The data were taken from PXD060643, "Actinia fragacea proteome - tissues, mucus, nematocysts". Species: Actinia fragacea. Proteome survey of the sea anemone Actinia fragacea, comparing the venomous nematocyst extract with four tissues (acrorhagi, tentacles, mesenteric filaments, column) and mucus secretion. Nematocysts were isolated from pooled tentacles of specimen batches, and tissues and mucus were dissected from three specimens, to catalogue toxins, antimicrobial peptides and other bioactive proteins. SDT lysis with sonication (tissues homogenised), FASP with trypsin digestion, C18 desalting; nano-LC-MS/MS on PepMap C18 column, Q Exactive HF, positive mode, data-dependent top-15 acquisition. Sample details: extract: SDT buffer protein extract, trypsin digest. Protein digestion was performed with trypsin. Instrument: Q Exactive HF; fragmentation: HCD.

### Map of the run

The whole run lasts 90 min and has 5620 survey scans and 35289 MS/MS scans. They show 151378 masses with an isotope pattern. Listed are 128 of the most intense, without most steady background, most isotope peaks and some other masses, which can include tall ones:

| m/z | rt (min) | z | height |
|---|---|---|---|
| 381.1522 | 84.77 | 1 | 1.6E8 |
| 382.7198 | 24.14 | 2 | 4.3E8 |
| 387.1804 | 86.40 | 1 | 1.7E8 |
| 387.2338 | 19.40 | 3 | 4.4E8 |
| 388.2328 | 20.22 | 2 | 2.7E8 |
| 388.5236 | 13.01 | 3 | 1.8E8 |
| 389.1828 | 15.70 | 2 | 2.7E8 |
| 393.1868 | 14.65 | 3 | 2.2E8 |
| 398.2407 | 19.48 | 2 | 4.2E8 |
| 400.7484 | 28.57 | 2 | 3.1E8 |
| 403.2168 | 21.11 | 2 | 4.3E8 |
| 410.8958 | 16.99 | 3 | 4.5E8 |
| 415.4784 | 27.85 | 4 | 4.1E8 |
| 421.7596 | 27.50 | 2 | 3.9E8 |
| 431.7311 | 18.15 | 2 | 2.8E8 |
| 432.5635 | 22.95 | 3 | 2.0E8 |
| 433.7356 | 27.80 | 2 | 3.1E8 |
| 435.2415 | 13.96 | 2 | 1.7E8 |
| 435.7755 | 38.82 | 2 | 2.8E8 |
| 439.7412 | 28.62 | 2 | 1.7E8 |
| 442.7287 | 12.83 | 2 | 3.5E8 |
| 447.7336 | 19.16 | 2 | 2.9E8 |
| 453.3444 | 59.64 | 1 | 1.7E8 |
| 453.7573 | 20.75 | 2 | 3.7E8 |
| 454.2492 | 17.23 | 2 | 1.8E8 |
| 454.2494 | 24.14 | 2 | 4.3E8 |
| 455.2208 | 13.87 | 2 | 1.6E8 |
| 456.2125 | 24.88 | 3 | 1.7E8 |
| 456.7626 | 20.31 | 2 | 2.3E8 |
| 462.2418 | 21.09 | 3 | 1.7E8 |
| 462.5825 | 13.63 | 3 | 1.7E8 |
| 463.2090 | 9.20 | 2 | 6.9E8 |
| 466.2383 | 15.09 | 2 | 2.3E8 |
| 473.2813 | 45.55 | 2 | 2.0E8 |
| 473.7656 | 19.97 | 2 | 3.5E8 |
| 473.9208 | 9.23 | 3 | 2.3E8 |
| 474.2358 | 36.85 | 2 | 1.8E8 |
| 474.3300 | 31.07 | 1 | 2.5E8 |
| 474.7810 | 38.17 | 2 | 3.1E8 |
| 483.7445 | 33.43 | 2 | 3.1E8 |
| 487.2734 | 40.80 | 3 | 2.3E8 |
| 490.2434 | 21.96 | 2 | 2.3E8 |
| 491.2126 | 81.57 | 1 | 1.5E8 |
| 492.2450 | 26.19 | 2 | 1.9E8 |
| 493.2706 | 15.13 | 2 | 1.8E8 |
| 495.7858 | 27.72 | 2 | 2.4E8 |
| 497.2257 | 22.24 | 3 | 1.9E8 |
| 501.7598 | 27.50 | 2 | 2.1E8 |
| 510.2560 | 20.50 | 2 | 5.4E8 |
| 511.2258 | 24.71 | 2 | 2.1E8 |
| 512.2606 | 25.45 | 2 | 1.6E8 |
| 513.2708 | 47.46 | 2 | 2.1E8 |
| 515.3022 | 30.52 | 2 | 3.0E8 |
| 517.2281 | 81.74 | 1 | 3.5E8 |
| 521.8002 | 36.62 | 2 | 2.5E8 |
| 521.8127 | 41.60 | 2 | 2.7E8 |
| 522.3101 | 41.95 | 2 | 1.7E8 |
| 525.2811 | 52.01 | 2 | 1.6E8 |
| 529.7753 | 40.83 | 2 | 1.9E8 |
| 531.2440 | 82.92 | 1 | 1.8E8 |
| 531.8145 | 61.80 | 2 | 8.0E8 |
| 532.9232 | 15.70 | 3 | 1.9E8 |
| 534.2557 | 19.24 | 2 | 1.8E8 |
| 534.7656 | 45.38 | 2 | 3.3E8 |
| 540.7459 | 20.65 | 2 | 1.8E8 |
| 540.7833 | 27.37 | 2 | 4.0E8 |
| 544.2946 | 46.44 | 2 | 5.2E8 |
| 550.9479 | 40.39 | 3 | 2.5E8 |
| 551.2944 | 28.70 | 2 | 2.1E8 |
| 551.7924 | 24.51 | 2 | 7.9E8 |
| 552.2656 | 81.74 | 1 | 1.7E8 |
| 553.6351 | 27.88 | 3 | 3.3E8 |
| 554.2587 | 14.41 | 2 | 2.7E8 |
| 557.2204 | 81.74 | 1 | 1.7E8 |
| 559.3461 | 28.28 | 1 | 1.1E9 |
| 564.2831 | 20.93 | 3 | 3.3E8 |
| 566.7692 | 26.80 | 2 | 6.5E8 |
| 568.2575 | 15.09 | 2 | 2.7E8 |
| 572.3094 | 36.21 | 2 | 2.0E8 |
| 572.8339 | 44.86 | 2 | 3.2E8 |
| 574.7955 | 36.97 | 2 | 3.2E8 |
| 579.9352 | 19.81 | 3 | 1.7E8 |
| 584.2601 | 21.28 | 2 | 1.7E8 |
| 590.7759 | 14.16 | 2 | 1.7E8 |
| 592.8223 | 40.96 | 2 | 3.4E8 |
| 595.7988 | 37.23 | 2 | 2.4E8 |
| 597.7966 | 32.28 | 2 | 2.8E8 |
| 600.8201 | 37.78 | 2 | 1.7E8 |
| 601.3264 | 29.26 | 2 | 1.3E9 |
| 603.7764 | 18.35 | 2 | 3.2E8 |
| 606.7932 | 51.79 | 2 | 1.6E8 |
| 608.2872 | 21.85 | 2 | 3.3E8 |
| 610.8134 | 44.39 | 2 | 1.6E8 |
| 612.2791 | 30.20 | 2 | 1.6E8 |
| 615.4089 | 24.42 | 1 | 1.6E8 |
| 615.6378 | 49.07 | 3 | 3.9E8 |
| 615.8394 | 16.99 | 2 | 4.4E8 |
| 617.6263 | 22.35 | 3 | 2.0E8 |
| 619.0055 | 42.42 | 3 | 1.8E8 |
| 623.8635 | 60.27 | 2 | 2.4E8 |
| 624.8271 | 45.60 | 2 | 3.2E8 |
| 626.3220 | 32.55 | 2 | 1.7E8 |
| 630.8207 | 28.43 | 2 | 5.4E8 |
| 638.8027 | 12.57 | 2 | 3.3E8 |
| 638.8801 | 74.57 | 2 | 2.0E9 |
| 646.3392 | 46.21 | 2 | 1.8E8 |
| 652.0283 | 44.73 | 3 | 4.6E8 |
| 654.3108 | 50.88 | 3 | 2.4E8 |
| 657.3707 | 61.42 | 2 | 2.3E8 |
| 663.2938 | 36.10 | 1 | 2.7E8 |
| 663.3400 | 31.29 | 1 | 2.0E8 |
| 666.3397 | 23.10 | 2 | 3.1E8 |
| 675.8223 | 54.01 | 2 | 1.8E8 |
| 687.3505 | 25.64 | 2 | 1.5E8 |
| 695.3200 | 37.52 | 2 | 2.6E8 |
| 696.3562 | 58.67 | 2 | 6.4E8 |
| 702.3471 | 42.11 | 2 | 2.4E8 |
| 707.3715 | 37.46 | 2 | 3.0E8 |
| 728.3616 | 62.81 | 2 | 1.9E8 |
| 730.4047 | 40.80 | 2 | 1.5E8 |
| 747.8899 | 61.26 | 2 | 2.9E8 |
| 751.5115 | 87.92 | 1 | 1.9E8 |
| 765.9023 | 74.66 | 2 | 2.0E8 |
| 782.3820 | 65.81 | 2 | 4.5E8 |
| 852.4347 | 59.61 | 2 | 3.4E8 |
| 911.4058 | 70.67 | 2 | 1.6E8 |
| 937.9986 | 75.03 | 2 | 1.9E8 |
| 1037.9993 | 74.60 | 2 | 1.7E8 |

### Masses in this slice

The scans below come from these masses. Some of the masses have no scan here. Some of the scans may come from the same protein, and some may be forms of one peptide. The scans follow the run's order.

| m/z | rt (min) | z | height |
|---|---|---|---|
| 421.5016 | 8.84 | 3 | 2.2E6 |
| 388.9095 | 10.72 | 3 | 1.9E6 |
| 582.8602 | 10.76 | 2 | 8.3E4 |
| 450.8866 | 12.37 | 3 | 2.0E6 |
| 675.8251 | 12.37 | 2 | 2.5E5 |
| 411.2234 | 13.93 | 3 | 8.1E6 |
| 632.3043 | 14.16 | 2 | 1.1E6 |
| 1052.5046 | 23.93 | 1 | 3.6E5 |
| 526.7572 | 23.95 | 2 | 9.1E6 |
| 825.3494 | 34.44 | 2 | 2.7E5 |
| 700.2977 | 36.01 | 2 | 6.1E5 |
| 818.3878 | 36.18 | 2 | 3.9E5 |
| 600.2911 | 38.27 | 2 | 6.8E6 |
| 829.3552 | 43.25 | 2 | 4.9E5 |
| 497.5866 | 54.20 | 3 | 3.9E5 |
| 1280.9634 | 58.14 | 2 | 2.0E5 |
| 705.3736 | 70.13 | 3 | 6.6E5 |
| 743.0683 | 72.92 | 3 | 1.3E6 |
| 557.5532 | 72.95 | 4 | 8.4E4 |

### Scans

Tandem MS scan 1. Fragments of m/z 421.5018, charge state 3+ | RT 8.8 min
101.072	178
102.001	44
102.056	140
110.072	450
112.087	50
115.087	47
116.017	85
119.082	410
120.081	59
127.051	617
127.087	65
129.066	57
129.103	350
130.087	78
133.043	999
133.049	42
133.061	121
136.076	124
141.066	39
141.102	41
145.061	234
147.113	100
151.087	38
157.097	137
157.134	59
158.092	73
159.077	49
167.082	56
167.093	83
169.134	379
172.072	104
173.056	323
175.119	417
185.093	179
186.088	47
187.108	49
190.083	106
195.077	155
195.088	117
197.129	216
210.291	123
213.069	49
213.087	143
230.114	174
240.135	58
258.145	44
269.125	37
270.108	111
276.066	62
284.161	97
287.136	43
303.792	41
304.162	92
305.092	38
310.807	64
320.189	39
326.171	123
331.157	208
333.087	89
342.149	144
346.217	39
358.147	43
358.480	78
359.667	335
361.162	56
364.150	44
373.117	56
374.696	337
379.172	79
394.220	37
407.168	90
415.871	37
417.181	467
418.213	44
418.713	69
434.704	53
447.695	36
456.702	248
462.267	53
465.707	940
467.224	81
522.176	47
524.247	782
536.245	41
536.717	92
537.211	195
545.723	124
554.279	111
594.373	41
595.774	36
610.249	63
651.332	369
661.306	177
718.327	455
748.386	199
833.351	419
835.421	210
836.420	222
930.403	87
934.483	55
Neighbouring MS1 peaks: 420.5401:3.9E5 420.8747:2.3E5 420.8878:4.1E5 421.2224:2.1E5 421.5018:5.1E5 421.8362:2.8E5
Ion assignments: none made
Suggested sequence: none found
Seems to contain ions of: TQPVSPPGGHQR (3+, m/z 420.89): 175.12 y1, 230.11 b2, 554.28 y5, 651.33 y6, 748.39 y7, 835.42 y8, 934.48 y9

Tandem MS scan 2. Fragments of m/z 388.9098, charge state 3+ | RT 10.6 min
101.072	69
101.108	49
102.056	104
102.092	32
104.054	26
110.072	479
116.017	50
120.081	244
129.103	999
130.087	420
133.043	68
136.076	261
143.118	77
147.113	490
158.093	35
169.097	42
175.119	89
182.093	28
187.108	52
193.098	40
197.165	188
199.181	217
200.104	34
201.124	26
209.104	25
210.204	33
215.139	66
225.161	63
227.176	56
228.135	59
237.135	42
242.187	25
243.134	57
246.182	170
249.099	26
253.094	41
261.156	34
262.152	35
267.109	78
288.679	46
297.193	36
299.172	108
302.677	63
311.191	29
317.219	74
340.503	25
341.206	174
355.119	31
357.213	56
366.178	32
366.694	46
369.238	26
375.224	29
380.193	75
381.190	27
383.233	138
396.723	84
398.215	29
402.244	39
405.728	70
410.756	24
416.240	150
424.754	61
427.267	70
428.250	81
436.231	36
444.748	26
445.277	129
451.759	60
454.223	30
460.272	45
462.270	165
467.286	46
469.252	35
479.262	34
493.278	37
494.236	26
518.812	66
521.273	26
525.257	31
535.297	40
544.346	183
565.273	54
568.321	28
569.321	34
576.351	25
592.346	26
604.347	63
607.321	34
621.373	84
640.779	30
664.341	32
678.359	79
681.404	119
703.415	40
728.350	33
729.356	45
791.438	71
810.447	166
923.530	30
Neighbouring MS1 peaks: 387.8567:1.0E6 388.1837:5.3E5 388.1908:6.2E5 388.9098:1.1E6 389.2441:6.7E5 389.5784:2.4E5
Ion assignments: 101.07 immonium Q, 101.11 a1, 102.06 immonium E, 110.07 immonium H, 129.10 y1-H2O, 130.09 y1-NH3, 147.11 y1, 199.18 int. II-CO, 200.10 int. QA, 215.14 int. IE-CO, 225.16 b2-NH3, 227.18 int. II, 228.14 int. VQ, 237.14 int. HV, 242.19 b2, 243.13 int. IE, 246.18 y2, 249.10 int. EH-H2O, 267.11 int. EH, 299.17 int. VQA, 302.68 b5-NH3(2+), 311.19 b5(2+), 317.22 y3, 341.21 y6(2+), 366.18 int. EHV, 380.19 int. IEH, 383.23 prec-NH3(3+), 396.72 y7-H2O(2+), 405.73 y7(2+), 416.24 b7-NH3(2+), 424.75 b7(2+), 427.27 y4-H2O, 428.25 y4-NH3, 436.23 int. HVQA, 445.28 y4, 451.76 b8-NH3(2+), 460.27 b8(2+), 462.27 y8(2+), 467.29 b4-NH3, 479.26 int. IEHV, 493.28 int. IIEH, 494.24 int. EHVQ, 518.81 y9(2+), 544.35 y5, 604.35 b5-NH3, 621.37 b5, 681.40 y6, 703.42 b6-NH3, 810.45 y7, 923.53 y8
Suggested sequence: KIIEHVQAVK
Estimated probability: 0.99

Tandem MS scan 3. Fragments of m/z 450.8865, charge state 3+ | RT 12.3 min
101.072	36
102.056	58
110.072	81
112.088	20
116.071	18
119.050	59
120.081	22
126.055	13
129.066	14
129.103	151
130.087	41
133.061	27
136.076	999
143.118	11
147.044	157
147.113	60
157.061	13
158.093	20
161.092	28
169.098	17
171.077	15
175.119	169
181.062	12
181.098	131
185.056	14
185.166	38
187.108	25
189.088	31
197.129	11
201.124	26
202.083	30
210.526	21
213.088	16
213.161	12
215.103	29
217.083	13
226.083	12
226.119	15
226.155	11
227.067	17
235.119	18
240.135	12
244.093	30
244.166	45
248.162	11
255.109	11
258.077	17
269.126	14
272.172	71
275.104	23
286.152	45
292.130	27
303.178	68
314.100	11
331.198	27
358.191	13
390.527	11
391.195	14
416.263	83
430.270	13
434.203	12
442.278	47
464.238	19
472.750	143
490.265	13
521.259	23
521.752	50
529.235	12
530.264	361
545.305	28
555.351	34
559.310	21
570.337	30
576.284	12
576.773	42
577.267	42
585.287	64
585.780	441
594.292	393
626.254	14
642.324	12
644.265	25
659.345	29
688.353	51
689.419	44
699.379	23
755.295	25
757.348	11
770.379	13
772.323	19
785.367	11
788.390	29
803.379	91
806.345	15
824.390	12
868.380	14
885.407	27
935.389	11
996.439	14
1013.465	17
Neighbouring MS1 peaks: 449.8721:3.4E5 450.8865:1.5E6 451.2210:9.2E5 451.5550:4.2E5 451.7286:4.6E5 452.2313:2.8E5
Ion assignments: 101.07 immonium Q, 102.06 immonium E, 112.09 immonium R-NH3, 136.08 immonium Y, 158.09 y1-NH3, 175.12 y1, 244.09 int. QD, 275.10 b2-NH3, 286.15 y2-NH3, 292.13 b2, 303.18 y2, 416.26 y3, 464.24 y7-NH3(2+), 472.75 y7(2+), 521.26 y8-H2O(2+), 521.75 y8-NH3(2+), 529.24 int. QDRE, 530.26 y8(2+), 545.31 y4, 585.29 y9-H2O(2+), 585.78 y9-NH3(2+), 594.29 y9(2+), 642.32 y5-NH3, 659.35 y5, 770.38 y6-H2O, 788.39 y6, 806.35 b6, 935.39 b7
Suggested sequence: YQDRENELQR
Estimated probability: 0.99

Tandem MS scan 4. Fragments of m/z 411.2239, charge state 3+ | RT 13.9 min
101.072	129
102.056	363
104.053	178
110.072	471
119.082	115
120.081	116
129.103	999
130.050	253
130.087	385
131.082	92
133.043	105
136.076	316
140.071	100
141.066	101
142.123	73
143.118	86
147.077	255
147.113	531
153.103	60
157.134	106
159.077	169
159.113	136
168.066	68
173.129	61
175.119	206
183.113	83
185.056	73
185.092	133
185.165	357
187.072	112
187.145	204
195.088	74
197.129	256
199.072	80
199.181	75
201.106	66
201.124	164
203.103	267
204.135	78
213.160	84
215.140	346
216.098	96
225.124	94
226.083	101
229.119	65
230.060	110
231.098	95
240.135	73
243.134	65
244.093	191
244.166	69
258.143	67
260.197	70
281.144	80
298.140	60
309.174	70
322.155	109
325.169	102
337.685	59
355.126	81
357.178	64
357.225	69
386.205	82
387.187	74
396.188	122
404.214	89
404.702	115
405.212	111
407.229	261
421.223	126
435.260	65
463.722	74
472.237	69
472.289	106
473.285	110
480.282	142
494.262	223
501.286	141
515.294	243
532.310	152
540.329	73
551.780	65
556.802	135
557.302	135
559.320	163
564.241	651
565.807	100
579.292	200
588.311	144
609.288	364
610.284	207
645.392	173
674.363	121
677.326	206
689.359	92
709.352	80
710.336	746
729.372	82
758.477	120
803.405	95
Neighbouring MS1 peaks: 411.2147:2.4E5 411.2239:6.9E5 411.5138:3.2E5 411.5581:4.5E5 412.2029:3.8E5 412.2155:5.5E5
Ion assignments: 101.07 immonium Q, 102.06 immonium E, 129.10 y1-H2O, 130.09 y1-NH3, 147.11 y1, 203.10 a2, 231.10 b2, 258.14 y2-H2O, 386.21 y3-H2O, 387.19 y3-NH3, 404.21 y3, 435.26 y7-H2O(2+), 501.29 y8(2+), 532.31 y4, 556.80 y9-H2O(2+), 557.30 y9-H2O(2+) iso1, 565.81 y9(2+), 645.39 y5, 758.48 y6
Suggested sequence: TENELLKQEK
Estimated probability: 0.99

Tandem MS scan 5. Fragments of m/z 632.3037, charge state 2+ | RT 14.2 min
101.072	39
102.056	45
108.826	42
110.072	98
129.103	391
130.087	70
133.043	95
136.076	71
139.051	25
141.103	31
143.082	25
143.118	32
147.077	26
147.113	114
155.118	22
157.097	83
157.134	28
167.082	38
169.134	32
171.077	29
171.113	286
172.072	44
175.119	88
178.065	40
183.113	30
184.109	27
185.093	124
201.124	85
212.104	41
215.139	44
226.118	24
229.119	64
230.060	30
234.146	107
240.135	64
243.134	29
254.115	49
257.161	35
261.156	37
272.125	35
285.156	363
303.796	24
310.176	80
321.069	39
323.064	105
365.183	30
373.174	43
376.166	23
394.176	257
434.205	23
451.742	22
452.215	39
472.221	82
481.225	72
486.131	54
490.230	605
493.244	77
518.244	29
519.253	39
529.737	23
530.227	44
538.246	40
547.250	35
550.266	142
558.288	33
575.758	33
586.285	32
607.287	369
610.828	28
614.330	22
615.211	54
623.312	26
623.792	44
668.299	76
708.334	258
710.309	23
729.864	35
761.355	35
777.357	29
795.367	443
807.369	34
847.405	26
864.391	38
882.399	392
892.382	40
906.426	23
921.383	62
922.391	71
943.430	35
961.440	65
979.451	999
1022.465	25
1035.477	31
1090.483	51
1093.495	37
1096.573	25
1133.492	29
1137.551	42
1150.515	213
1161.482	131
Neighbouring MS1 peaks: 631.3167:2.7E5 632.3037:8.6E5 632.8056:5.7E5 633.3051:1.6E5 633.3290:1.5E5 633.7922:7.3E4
Ion assignments: 129.10 y1-H2O, 130.09 y1-NH3, 133.04 immonium C(cam), 143.12 a2, 147.11 y1, 157.10 int. GV, 167.08 int. PS-H2O, 171.11 b2, 172.07 int. GN, 184.11 int. NP-CO, 185.09 int. PS, 212.10 int. NP, 234.15 y2, 254.12 int. PSS-H2O, 257.16 a3, 272.13 int. PSS, 285.16 b3, 365.18 b4-NH3, 373.17 int. PSST, 376.17 y3-H2O, 394.18 y3, 452.22 b5-NH3, 481.23 y10-H2O(2+), 490.23 y10(2+), 493.24 y4, 538.25 y11-H2O(2+), 547.25 y11(2+), 550.27 y5, 575.76 y12(2+), 607.29 y6, 623.79 prec-NH3(2+), 708.33 y7, 777.36 y8-H2O, 795.37 y8, 864.39 y9-H2O, 882.40 y9, 961.44 y10-H2O, 979.45 y10, 1093.50 y11, 1133.49 y12-NH3, 1150.52 y12
Suggested sequence: IGNPSSTGGVC[+57.0215]SK
Estimated probability: 0.99

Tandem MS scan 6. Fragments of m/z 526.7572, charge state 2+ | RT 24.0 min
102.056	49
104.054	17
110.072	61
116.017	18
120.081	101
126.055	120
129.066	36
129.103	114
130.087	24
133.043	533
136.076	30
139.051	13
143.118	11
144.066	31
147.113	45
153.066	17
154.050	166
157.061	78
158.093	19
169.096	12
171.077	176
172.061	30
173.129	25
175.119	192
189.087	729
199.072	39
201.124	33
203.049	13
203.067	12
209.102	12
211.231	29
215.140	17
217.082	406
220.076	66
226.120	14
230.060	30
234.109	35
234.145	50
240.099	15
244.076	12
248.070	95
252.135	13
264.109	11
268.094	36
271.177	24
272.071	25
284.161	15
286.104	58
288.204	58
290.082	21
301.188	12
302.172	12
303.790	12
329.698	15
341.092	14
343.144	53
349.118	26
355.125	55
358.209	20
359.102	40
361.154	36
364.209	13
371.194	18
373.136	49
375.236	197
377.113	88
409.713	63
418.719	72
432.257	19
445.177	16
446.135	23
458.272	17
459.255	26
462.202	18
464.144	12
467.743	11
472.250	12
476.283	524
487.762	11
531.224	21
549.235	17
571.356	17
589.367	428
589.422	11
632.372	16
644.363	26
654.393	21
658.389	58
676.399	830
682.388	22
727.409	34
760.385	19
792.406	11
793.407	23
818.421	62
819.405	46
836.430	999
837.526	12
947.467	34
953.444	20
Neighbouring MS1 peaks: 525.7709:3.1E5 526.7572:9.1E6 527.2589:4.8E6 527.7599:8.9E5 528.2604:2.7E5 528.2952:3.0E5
Ion assignments: 102.06 immonium E, 133.04 immonium C(cam), 158.09 y1-NH3, 173.13 int. SL-CO, 175.12 y1, 189.09 a2, 199.07 b2-H2O, 201.12 int. SL, 215.14 int. LT, 217.08 b2, 220.08 int. C[+57.0215]S-CO, 230.06 int. C[+57.0215]S-H2O, 248.07 int. C[+57.0215]S, 271.18 y2-NH3, 272.07 int. EC[+57.0215]-H2O, 284.16 int. SLT-H2O, 288.20 y2, 290.08 int. EC[+57.0215], 302.17 int. SLT, 329.70 y6-H2O(2+), 343.14 int. C[+57.0215]SL-H2O, 349.12 a3, 358.21 y3-NH3, 359.10 b3-H2O, 361.15 int. C[+57.0215]SL, 375.24 y3, 377.11 b3, 409.71 y7-H2O(2+), 418.72 y7(2+), 446.14 b4-H2O, 458.27 y4-H2O, 459.26 y4-NH3, 462.20 int. C[+57.0215]SLT, 464.14 b4, 476.28 y4, 571.36 y5-H2O, 589.37 y5, 658.39 y6-H2O, 676.40 y6, 818.42 y7-H2O, 819.41 y7-NH3, 836.43 y7, 947.47 y8-H2O
Suggested sequence: SEC[+57.0215]SLTSIR
Estimated probability: 0.99

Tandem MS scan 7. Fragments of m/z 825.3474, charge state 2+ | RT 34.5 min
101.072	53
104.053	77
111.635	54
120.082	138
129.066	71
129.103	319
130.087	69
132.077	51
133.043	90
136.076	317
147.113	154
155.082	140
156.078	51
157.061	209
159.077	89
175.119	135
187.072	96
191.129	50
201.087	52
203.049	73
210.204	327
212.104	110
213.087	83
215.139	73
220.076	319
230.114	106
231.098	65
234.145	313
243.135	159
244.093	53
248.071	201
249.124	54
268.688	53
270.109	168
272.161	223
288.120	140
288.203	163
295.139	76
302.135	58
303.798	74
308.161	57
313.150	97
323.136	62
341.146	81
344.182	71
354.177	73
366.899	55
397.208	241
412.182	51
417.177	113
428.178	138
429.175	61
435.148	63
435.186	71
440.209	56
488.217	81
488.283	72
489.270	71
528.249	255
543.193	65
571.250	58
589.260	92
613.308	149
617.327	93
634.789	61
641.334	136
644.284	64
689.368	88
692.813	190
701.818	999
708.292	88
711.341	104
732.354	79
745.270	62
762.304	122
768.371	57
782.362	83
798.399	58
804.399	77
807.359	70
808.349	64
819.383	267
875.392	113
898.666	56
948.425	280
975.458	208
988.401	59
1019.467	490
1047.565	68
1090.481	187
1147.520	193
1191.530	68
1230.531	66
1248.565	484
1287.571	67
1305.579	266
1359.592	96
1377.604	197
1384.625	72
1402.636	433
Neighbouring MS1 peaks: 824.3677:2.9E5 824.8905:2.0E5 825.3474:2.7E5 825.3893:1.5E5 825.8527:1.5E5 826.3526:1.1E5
Ion assignments: 104.05 immonium M, 129.10 y1-H2O, 130.09 y1-NH3, 133.04 a1, 136.08 immonium Y, 147.11 y1, 212.10 int. PGG, 220.08 a2, 234.15 y2, 248.07 b2, 313.15 int. PGGT, 397.21 y3, 428.18 int. PGGTN[+0.9840], 528.25 y4, 641.33 y5, 644.28 y12-H2O(2+), 692.81 y13-H2O(2+), 701.82 y13(2+), 804.40 y6, 975.46 y8, 1090.48 y9, 1191.53 y10, 1248.57 y11, 1287.57 y12-H2O, 1305.58 y12, 1384.63 y13-H2O, 1402.64 y13
Suggested sequence: C[+57.0215]SPGGTN[+0.9840]GNYIMYSK
Estimated probability: 0.90

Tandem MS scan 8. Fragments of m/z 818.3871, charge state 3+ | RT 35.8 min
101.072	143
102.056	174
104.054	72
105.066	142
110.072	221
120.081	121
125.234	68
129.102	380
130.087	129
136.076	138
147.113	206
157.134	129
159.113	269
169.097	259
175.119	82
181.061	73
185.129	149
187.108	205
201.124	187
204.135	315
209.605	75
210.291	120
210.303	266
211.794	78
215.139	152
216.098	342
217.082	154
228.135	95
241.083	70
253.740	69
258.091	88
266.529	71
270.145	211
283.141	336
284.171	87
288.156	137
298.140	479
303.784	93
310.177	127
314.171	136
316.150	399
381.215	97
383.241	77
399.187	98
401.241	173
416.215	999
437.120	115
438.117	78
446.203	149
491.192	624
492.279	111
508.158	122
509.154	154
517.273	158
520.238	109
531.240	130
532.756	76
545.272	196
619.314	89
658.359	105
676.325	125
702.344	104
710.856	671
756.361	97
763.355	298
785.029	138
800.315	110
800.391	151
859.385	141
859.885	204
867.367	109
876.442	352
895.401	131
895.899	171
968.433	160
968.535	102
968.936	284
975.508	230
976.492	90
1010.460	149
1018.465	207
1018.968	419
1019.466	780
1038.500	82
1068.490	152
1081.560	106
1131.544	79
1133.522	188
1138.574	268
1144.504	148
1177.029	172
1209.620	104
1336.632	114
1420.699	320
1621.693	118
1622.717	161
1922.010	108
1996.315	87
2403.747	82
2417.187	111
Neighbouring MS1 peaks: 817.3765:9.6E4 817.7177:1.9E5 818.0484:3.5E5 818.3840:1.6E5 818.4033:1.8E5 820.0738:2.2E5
Ion assignments: 101.07 immonium Q, 102.06 immonium E, 110.07 immonium H, 120.08 immonium F, 129.10 y1-H2O, 130.09 y1-NH3, 147.11 y1, 159.11 a2, 169.10 b2-H2O, 187.11 b2, 204.14 y2, 288.16 a3, 298.14 b3-H2O, 316.15 b3, 399.19 y4-NH3, 416.22 y4, 531.24 y5, 756.36 b14(2+), 859.39 y16(2+), 859.89 y16(2+) iso1, 968.43 y18(2+), 968.94 y18(2+) iso1, 1010.46 y19-NH3(2+), 1018.47 b19(2+), 1018.97 y19(2+), 1019.47 y19(2+) iso1, 1068.49 y20(2+), 1144.50 y11
Suggested sequence: VSEVTFAHELGHGFGSQHDPDGK with an M+2 precursor
Estimated probability: 0.99

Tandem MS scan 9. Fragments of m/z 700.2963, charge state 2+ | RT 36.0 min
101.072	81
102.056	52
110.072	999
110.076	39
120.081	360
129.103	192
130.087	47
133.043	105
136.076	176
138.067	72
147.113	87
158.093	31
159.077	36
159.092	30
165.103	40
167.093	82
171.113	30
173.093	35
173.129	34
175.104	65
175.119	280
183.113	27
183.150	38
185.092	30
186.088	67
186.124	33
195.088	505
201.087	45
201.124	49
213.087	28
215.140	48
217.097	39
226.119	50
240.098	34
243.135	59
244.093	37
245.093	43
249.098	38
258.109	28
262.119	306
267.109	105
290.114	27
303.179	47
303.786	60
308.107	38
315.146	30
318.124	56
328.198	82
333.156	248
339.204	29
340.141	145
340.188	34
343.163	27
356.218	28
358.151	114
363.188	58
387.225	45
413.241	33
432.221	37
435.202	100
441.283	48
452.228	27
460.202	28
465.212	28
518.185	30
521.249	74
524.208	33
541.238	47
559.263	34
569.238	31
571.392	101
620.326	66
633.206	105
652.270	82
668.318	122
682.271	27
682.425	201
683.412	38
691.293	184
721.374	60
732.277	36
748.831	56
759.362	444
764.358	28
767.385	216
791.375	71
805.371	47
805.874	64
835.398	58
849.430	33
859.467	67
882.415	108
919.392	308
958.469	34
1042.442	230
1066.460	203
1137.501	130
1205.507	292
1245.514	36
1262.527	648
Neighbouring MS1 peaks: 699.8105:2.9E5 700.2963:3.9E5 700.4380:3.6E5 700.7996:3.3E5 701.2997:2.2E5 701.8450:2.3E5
Ion assignments: 110.07 immonium H, 120.08 immonium F, 133.04 immonium C(cam), 136.08 immonium Y, 158.09 y1-NH3, 167.09 a2, 175.12 y1, 195.09 b2, 308.11 b5-H2O(2+), 318.12 y2-NH3, 340.14 b3-H2O, 358.15 b3, 518.19 b4, 521.25 y4, 633.21 b5, 668.32 y5, 691.29 prec-H2O(2+), 732.28 b6, 767.39 y6, 882.42 y7, 1042.44 y8, 1205.51 y9, 1245.51 y10-NH3, 1262.53 y10
Suggested sequence: HGYC[+57.0215]DVFSVC[+57.0215]R
Estimated probability: 0.99

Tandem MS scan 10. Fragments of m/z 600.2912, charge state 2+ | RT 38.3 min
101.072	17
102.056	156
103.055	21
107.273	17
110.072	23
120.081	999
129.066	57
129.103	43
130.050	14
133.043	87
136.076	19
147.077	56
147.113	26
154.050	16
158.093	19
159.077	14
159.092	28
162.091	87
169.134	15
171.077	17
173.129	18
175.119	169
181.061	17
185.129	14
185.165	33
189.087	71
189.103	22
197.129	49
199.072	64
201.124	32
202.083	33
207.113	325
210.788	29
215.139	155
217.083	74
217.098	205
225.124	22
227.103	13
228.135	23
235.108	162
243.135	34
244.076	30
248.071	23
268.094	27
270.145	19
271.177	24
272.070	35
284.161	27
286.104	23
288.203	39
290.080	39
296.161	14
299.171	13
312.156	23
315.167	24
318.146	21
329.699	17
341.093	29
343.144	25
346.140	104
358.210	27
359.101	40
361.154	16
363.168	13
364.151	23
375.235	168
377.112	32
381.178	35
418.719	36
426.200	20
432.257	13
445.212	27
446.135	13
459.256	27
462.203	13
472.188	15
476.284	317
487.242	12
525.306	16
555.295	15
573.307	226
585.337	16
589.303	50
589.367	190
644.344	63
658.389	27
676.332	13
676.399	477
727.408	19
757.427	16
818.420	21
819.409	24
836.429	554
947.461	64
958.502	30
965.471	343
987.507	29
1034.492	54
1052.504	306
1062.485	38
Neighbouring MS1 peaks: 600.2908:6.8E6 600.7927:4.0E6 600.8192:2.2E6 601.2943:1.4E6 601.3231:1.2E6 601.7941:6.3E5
Relative to scan 6, the neutral mass is about 147.07 Da heavier. Shared peaks include scan 6's y1, y2, y3, y4, y5, y6, y7 and y7(2+). Moved by the same mass: scan 6's b2 to 364.15 (b3 here).
Ion assignments: 102.06 immonium E, 120.08 immonium F, 133.04 immonium C(cam), 158.09 y1-NH3, 171.08 int. TS-H2O, 173.13 int. SL-CO, 175.12 y1, 189.09 int. TS, 197.13 int. LT-H2O, 199.07 int. SE-H2O, 201.12 int. SL, 207.11 a2, 215.14 int. LT, 217.08 int. SE, 217.10 b2-H2O, 235.11 b2, 248.07 int. C[+57.0215]S, 271.18 y2-NH3, 272.07 int. EC[+57.0215]-H2O, 288.20 y2, 290.08 int. EC[+57.0215], 329.70 y6-H2O(2+), 343.14 int. C[+57.0215]SL-H2O, 346.14 b3-H2O, 358.21 y3-NH3, 359.10 int. SEC[+57.0215]-H2O, 361.15 int. C[+57.0215]SL, 364.15 b3, 375.24 y3, 377.11 int. SEC[+57.0215], 418.72 y7(2+), 459.26 y4-NH3, 462.20 int. C[+57.0215]SLT, 476.28 y4, 589.37 y5, 658.39 y6-H2O, 676.40 y6, 818.42 y7-H2O, 819.41 y7-NH3, 836.43 y7, 947.46 y8-H2O, 965.47 y8, 1034.49 y9-H2O, 1052.50 y9
Suggested sequence: FSEC[+57.0215]SLTSIR
Estimated probability: 0.99

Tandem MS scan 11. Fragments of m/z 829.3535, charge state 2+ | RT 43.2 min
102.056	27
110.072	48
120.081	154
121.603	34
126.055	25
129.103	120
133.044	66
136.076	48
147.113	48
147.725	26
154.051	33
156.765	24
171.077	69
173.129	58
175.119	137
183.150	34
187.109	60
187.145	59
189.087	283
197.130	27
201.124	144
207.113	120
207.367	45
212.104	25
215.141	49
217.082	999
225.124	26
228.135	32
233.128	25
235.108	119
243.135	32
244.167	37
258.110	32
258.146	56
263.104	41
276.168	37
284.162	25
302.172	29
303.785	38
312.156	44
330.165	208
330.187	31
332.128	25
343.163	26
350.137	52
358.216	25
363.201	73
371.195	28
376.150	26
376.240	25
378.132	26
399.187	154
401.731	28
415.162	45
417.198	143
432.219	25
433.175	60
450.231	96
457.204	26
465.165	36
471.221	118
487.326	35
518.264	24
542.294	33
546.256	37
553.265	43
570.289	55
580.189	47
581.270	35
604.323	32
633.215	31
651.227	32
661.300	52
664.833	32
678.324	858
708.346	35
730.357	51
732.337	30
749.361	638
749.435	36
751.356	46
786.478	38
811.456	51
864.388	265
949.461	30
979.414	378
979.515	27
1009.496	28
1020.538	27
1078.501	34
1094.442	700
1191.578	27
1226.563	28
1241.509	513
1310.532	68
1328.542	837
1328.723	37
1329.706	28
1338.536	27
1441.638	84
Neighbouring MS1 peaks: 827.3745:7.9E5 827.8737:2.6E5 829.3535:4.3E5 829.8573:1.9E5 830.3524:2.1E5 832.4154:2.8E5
Ion assignments: 102.06 immonium E, 120.08 immonium F, 173.13 int. IS-CO, 175.12 y1, 189.09 a2, 201.12 int. IS, 207.11 int. SF-CO, 215.14 int. EI-CO, 217.08 b2, 225.12 int. EI-H2O, 235.11 int. SF, 243.14 int. EI, 263.10 int. FD, 276.17 y2, 302.17 a3, 312.16 b3-H2O, 330.17 b3, 350.14 int. SFD, 363.20 y3, 378.13 int. FDD, 399.19 b4-H2O, 415.16 int. DAPM, 417.20 b4, 432.22 y4-H2O, 450.23 y4, 465.17 int. SFDD, 546.26 b5-H2O, 581.27 y5, 661.30 y6-NH3, 678.32 y6, 732.34 y7-NH3, 749.36 y7, 864.39 y8, 979.41 y9, 1094.44 y10, 1241.51 y11, 1310.53 y12-H2O, 1328.54 y12, 1441.64 y13
Suggested sequence: SEISFDDDAPMSSTR
Estimated probability: 0.99

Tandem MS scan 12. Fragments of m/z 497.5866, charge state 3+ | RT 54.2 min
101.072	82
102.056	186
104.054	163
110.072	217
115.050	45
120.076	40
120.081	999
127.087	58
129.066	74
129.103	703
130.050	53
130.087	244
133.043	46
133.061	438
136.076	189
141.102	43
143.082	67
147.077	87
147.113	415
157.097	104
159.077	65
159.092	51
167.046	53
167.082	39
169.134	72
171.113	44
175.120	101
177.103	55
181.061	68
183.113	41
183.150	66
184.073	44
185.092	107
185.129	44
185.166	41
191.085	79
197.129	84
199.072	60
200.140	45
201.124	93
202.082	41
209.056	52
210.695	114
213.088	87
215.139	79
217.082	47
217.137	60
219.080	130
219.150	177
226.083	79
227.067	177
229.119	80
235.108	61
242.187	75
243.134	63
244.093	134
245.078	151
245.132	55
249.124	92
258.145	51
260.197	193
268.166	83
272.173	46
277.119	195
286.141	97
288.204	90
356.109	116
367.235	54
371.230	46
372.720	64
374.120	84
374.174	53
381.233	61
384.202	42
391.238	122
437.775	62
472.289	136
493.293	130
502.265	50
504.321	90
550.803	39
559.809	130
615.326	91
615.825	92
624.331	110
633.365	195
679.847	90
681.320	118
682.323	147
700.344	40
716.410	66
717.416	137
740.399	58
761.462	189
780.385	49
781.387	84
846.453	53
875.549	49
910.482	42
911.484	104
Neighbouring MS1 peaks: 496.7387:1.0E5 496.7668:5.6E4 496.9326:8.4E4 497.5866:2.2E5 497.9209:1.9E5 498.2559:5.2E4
Ion assignments: 101.07 immonium Q, 102.06 immonium E, 104.05 immonium M, 129.10 y1-H2O, 130.09 y1-NH3, 147.11 y1, 226.08 b2-H2O, 227.07 b2-NH3, 242.19 y2-H2O, 244.09 b2, 260.20 y2, 356.11 b3-NH3, 371.23 int. EIK, 372.72 y6-NH3(2+), 374.12 int. EDE, 374.17 int. ELM, 381.23 y6(2+), 391.24 y3, 437.78 y7(2+), 493.29 y8-H2O(2+), 504.32 y4, 550.80 y9-H2O(2+), 559.81 y9(2+), 615.33 y10-H2O(2+), 615.83 y10-H2O(2+) iso1, 624.33 y10(2+), 633.37 y5, 679.85 y11-NH3(2+), 761.46 y6
Suggested sequence: DQEDEIKELMLK
Estimated probability: 0.99

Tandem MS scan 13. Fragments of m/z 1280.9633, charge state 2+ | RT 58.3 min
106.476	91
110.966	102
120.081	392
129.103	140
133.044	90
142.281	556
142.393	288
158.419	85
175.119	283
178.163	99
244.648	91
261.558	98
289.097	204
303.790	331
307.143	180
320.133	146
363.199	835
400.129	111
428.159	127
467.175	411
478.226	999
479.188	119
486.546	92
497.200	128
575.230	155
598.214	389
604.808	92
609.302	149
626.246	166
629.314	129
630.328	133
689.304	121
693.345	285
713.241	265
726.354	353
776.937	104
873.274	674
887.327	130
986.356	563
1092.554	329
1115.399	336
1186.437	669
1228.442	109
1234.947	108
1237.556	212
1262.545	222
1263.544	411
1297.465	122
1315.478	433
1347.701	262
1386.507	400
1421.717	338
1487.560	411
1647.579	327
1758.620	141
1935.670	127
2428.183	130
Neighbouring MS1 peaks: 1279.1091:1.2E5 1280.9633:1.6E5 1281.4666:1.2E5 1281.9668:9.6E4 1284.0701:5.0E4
Ion assignments: 120.08 immonium F, 129.10 y1-H2O, 133.04 immonium C(cam), 289.10 int. C[+57.0215]Q, 307.14 y2, 467.18 y3, 479.19 b4-H2O, 497.20 b4, 598.21 y4, 626.25 b5, 713.24 y5, 873.27 y6, 986.36 y7, 1115.40 y8, 1186.44 y9, 1228.44 b10-H2O, 1297.47 y10-H2O, 1315.48 y10, 1386.51 y11, 1487.56 y12, 1647.58 y13, 1758.62 y14-NH3, 1935.67 y15
Suggested sequence: YGFEEC[+57.0215]QC[+57.0215]TAEAELC[+57.0215]DMC[+57.0215]C[+57.0215]K
Estimated probability: 0.99

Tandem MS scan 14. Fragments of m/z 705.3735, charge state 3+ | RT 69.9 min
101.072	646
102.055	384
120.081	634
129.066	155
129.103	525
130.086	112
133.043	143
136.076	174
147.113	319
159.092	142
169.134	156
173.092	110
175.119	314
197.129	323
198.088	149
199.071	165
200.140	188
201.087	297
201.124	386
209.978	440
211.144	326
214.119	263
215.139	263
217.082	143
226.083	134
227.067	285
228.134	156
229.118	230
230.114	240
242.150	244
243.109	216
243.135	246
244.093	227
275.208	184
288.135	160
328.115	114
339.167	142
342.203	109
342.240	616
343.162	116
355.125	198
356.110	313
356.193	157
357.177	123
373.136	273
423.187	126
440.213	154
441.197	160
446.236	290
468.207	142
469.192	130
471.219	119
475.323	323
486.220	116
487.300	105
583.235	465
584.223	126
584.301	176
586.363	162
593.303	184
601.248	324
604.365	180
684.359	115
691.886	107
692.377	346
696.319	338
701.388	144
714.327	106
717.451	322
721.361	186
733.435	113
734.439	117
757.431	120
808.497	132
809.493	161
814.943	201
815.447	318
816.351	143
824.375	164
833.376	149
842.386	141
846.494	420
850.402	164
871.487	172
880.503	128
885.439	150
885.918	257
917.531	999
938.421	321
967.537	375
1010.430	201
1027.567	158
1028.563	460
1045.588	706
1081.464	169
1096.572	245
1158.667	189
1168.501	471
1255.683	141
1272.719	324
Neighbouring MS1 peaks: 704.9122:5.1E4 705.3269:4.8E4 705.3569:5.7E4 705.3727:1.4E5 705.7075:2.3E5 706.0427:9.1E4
Ion assignments: 101.07 a1, 102.06 immonium E, 129.10 y1-H2O, 130.09 y1-NH3, 147.11 y1, 173.09 int. AE-CO, 199.07 int. ES-H2O, 200.14 int. NL-CO, 201.09 int. AE, 201.12 int. SL, 215.14 int. EI-CO, 217.08 int. ES, 226.08 b2-H2O, 227.07 b2-NH3, 228.13 int. NL, 229.12 int. ID, 242.15 int. IQ, 243.11 int. QN, 243.14 int. EI, 244.09 b2, 275.21 y2, 342.20 int. IDI, 355.13 b3-H2O, 356.11 b3-NH3, 356.19 int. IQN, 357.18 int. DIQ, 373.14 b3, 468.21 b4-H2O, 469.19 b4-NH3, 471.22 int. DIQN, 475.32 y4, 486.22 b4, 583.24 b5-H2O, 584.22 b5-NH3, 586.36 y5-H2O, 601.25 b5, 604.37 y5, 691.89 y12-H2O(2+), 692.38 y12-NH3(2+), 696.32 b6-H2O, 714.33 b6, 717.45 y6, 757.43 y13(2+), 814.94 y14(2+), 815.45 y14(2+) iso1, 824.38 b7-H2O, 842.39 b7, 846.49 y7, 871.49 y15(2+), 917.53 y8, 938.42 b8-H2O, 1027.57 y9-H2O, 1028.56 y9-NH3, 1045.59 y9, 1158.67 y10, 1255.68 y11-NH3, 1272.72 y11
Suggested sequence: QDEIDIQNLQAELESLKK
Estimated probability: 0.99

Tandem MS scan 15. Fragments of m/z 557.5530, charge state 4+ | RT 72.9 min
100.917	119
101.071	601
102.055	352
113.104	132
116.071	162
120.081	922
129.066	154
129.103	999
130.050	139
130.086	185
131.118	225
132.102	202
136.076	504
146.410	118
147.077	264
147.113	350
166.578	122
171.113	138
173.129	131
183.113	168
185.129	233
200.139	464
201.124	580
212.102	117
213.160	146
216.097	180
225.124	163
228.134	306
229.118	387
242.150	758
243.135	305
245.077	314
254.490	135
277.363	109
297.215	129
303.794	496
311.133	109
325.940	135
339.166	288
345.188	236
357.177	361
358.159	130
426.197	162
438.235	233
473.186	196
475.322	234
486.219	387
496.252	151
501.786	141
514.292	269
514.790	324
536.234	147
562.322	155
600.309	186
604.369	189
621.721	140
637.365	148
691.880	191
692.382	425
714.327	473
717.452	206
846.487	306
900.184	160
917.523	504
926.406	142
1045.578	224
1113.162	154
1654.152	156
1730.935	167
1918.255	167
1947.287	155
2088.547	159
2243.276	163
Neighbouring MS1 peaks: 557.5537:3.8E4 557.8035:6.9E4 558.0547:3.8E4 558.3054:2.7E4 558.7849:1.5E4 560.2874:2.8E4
Relative to scan 14, the neutral mass is about 113.08 Da heavier. Recurring here: that scan's y1, y4, y5, y6, y7, y8 and y9. Shifted by that mass: scan 14's b2 to 357.18 (b3 here), b3 to 486.22 (b4 here), b5 to 714.33 (b6 here).
Ion assignments: 101.07 immonium Q, 102.06 immonium E, 129.10 y1-H2O, 130.09 y1-NH3, 147.11 y1, 225.12 b2-NH3, 242.15 b2, 339.17 b3-H2O, 357.18 b3, 358.16 int. DEI, 473.19 int. DEID, 475.32 y4, 486.22 b4, 514.29 y9-H2O(2+), 514.79 y9-NH3(2+), 604.37 y5, 691.88 y12-H2O(2+), 692.38 y12-NH3(2+), 714.33 b6, 717.45 y6, 846.49 y7, 917.52 y8, 1045.58 y9
Suggested sequence: LQDEIDIQNLQAELESLKK
Estimated probability: 0.99

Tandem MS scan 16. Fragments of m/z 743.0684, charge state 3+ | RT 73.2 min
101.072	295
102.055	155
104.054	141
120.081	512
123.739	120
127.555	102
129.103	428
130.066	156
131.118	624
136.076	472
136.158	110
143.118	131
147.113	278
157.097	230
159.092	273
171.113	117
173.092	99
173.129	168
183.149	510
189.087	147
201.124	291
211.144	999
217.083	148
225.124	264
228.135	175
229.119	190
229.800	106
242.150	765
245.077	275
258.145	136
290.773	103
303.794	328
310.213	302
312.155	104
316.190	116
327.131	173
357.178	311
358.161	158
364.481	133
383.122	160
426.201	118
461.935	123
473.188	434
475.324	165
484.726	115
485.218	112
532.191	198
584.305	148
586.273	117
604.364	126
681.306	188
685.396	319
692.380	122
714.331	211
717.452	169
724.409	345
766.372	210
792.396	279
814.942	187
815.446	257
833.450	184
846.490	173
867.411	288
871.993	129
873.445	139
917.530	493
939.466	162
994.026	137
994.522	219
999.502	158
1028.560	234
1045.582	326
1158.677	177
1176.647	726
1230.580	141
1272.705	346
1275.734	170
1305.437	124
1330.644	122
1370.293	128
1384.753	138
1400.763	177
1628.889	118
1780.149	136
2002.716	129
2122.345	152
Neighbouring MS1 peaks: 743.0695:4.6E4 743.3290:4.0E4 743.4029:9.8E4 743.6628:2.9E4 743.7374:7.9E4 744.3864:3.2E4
The same neutral mass as scan 15, in a different charge state and at about the same time. Recurring here: scan 15's b6, y1, y4, y5, y6, y7, y8 and y9.
Ion assignments: 101.07 immonium Q, 102.06 immonium E, 129.10 y1-H2O, 147.11 y1, 225.12 b2-NH3, 242.15 b2, 357.18 b3, 358.16 int. DEI, 473.19 int. DEID, 475.32 y4, 604.36 y5, 692.38 y12-NH3(2+), 714.33 b6, 717.45 y6, 814.94 y14(2+), 815.45 y14(2+) iso1, 846.49 y7, 917.53 y8, 1028.56 y9-NH3, 1045.58 y9, 1158.68 y10, 1272.71 y11, 1400.76 y12, 1628.89 y14
Suggested sequence: LQDEIDIQNLQAELESLKK
Estimated probability: 0.99

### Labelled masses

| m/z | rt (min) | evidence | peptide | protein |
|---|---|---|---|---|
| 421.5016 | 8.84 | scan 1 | unlabelled | - |
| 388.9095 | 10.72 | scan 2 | KIIEHVQAVK | ADAM10 endopeptidase (A0A6P8HQW9) |
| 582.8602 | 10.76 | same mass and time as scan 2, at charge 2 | KIIEHVQAVK | ADAM10 endopeptidase (A0A6P8HQW9) |
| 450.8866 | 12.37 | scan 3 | YQDRENELQR | Major antigen-like (A0A6P8IMP2) |
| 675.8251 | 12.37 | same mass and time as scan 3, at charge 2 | YQDRENELQR | Major antigen-like (A0A6P8IMP2) |
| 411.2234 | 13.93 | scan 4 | TENELLKQEK | Major antigen-like (A0A6P8IMP2) |
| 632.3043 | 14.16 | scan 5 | IGNPSSTGGVC[+57.0215]SK | ADAM10 endopeptidase (A0A6P8HQW9) |
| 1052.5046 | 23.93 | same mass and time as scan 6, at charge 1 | SEC[+57.0215]SLTSIR | ADAM10 endopeptidase (A0A6P8HQW9) |
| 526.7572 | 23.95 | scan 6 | SEC[+57.0215]SLTSIR | ADAM10 endopeptidase (A0A6P8HQW9) |
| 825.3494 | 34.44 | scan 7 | C[+57.0215]SPGGTN[+0.9840]GNYIMYSK | ADAM10 endopeptidase (A0A6P8HQW9) |
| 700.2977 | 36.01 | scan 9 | HGYC[+57.0215]DVFSVC[+57.0215]R | ADAM10 endopeptidase (A0A6P8HQW9) |
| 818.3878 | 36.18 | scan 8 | VSEVTFAHELGHGFGSQHDPDGK with an M+2 precursor | ADAM10 endopeptidase (A0A6P8HQW9) |
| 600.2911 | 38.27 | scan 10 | FSEC[+57.0215]SLTSIR | ADAM10 endopeptidase (A0A6P8HQW9) |
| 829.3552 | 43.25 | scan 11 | SEISFDDDAPMSSTR | Major antigen-like (A0A6P8IMP2) |
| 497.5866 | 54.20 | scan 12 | DQEDEIKELMLK | Major antigen-like (A0A6P8IMP2) |
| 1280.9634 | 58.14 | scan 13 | YGFEEC[+57.0215]QC[+57.0215]TAEAELC[+57.0215]DMC[+57.0215]C[+57.0215]K | ADAM10 endopeptidase (A0A6P8HQW9) |
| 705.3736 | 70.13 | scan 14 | QDEIDIQNLQAELESLKK | Major antigen-like (A0A6P8IMP2) |
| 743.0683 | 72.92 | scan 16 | LQDEIDIQNLQAELESLKK | Major antigen-like (A0A6P8IMP2) |
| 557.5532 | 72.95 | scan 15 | LQDEIDIQNLQAELESLKK | Major antigen-like (A0A6P8IMP2) |

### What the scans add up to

- Scans 2, 5, 6, 7, 8, 9, 10 and 13: 8 peptides of ADAM10 endopeptidase (LOC116291980, A0A6P8HQW9, Actinia tenebrosa). These scans cover residues 229-238, 320-332, 362-399, 411-420, 557-576 and 612-622 of its 723 residues.
- Scans 3, 4, 11, 12, 14, 15 and 16: 6 peptides of Major antigen-like (LOC116302483, A0A6P8IMP2, Actinia tenebrosa). These scans cover residues 2499-2508, 2560-2569, 2636-2647, 2744-2762 and 2966-2980 of its 3012 residues.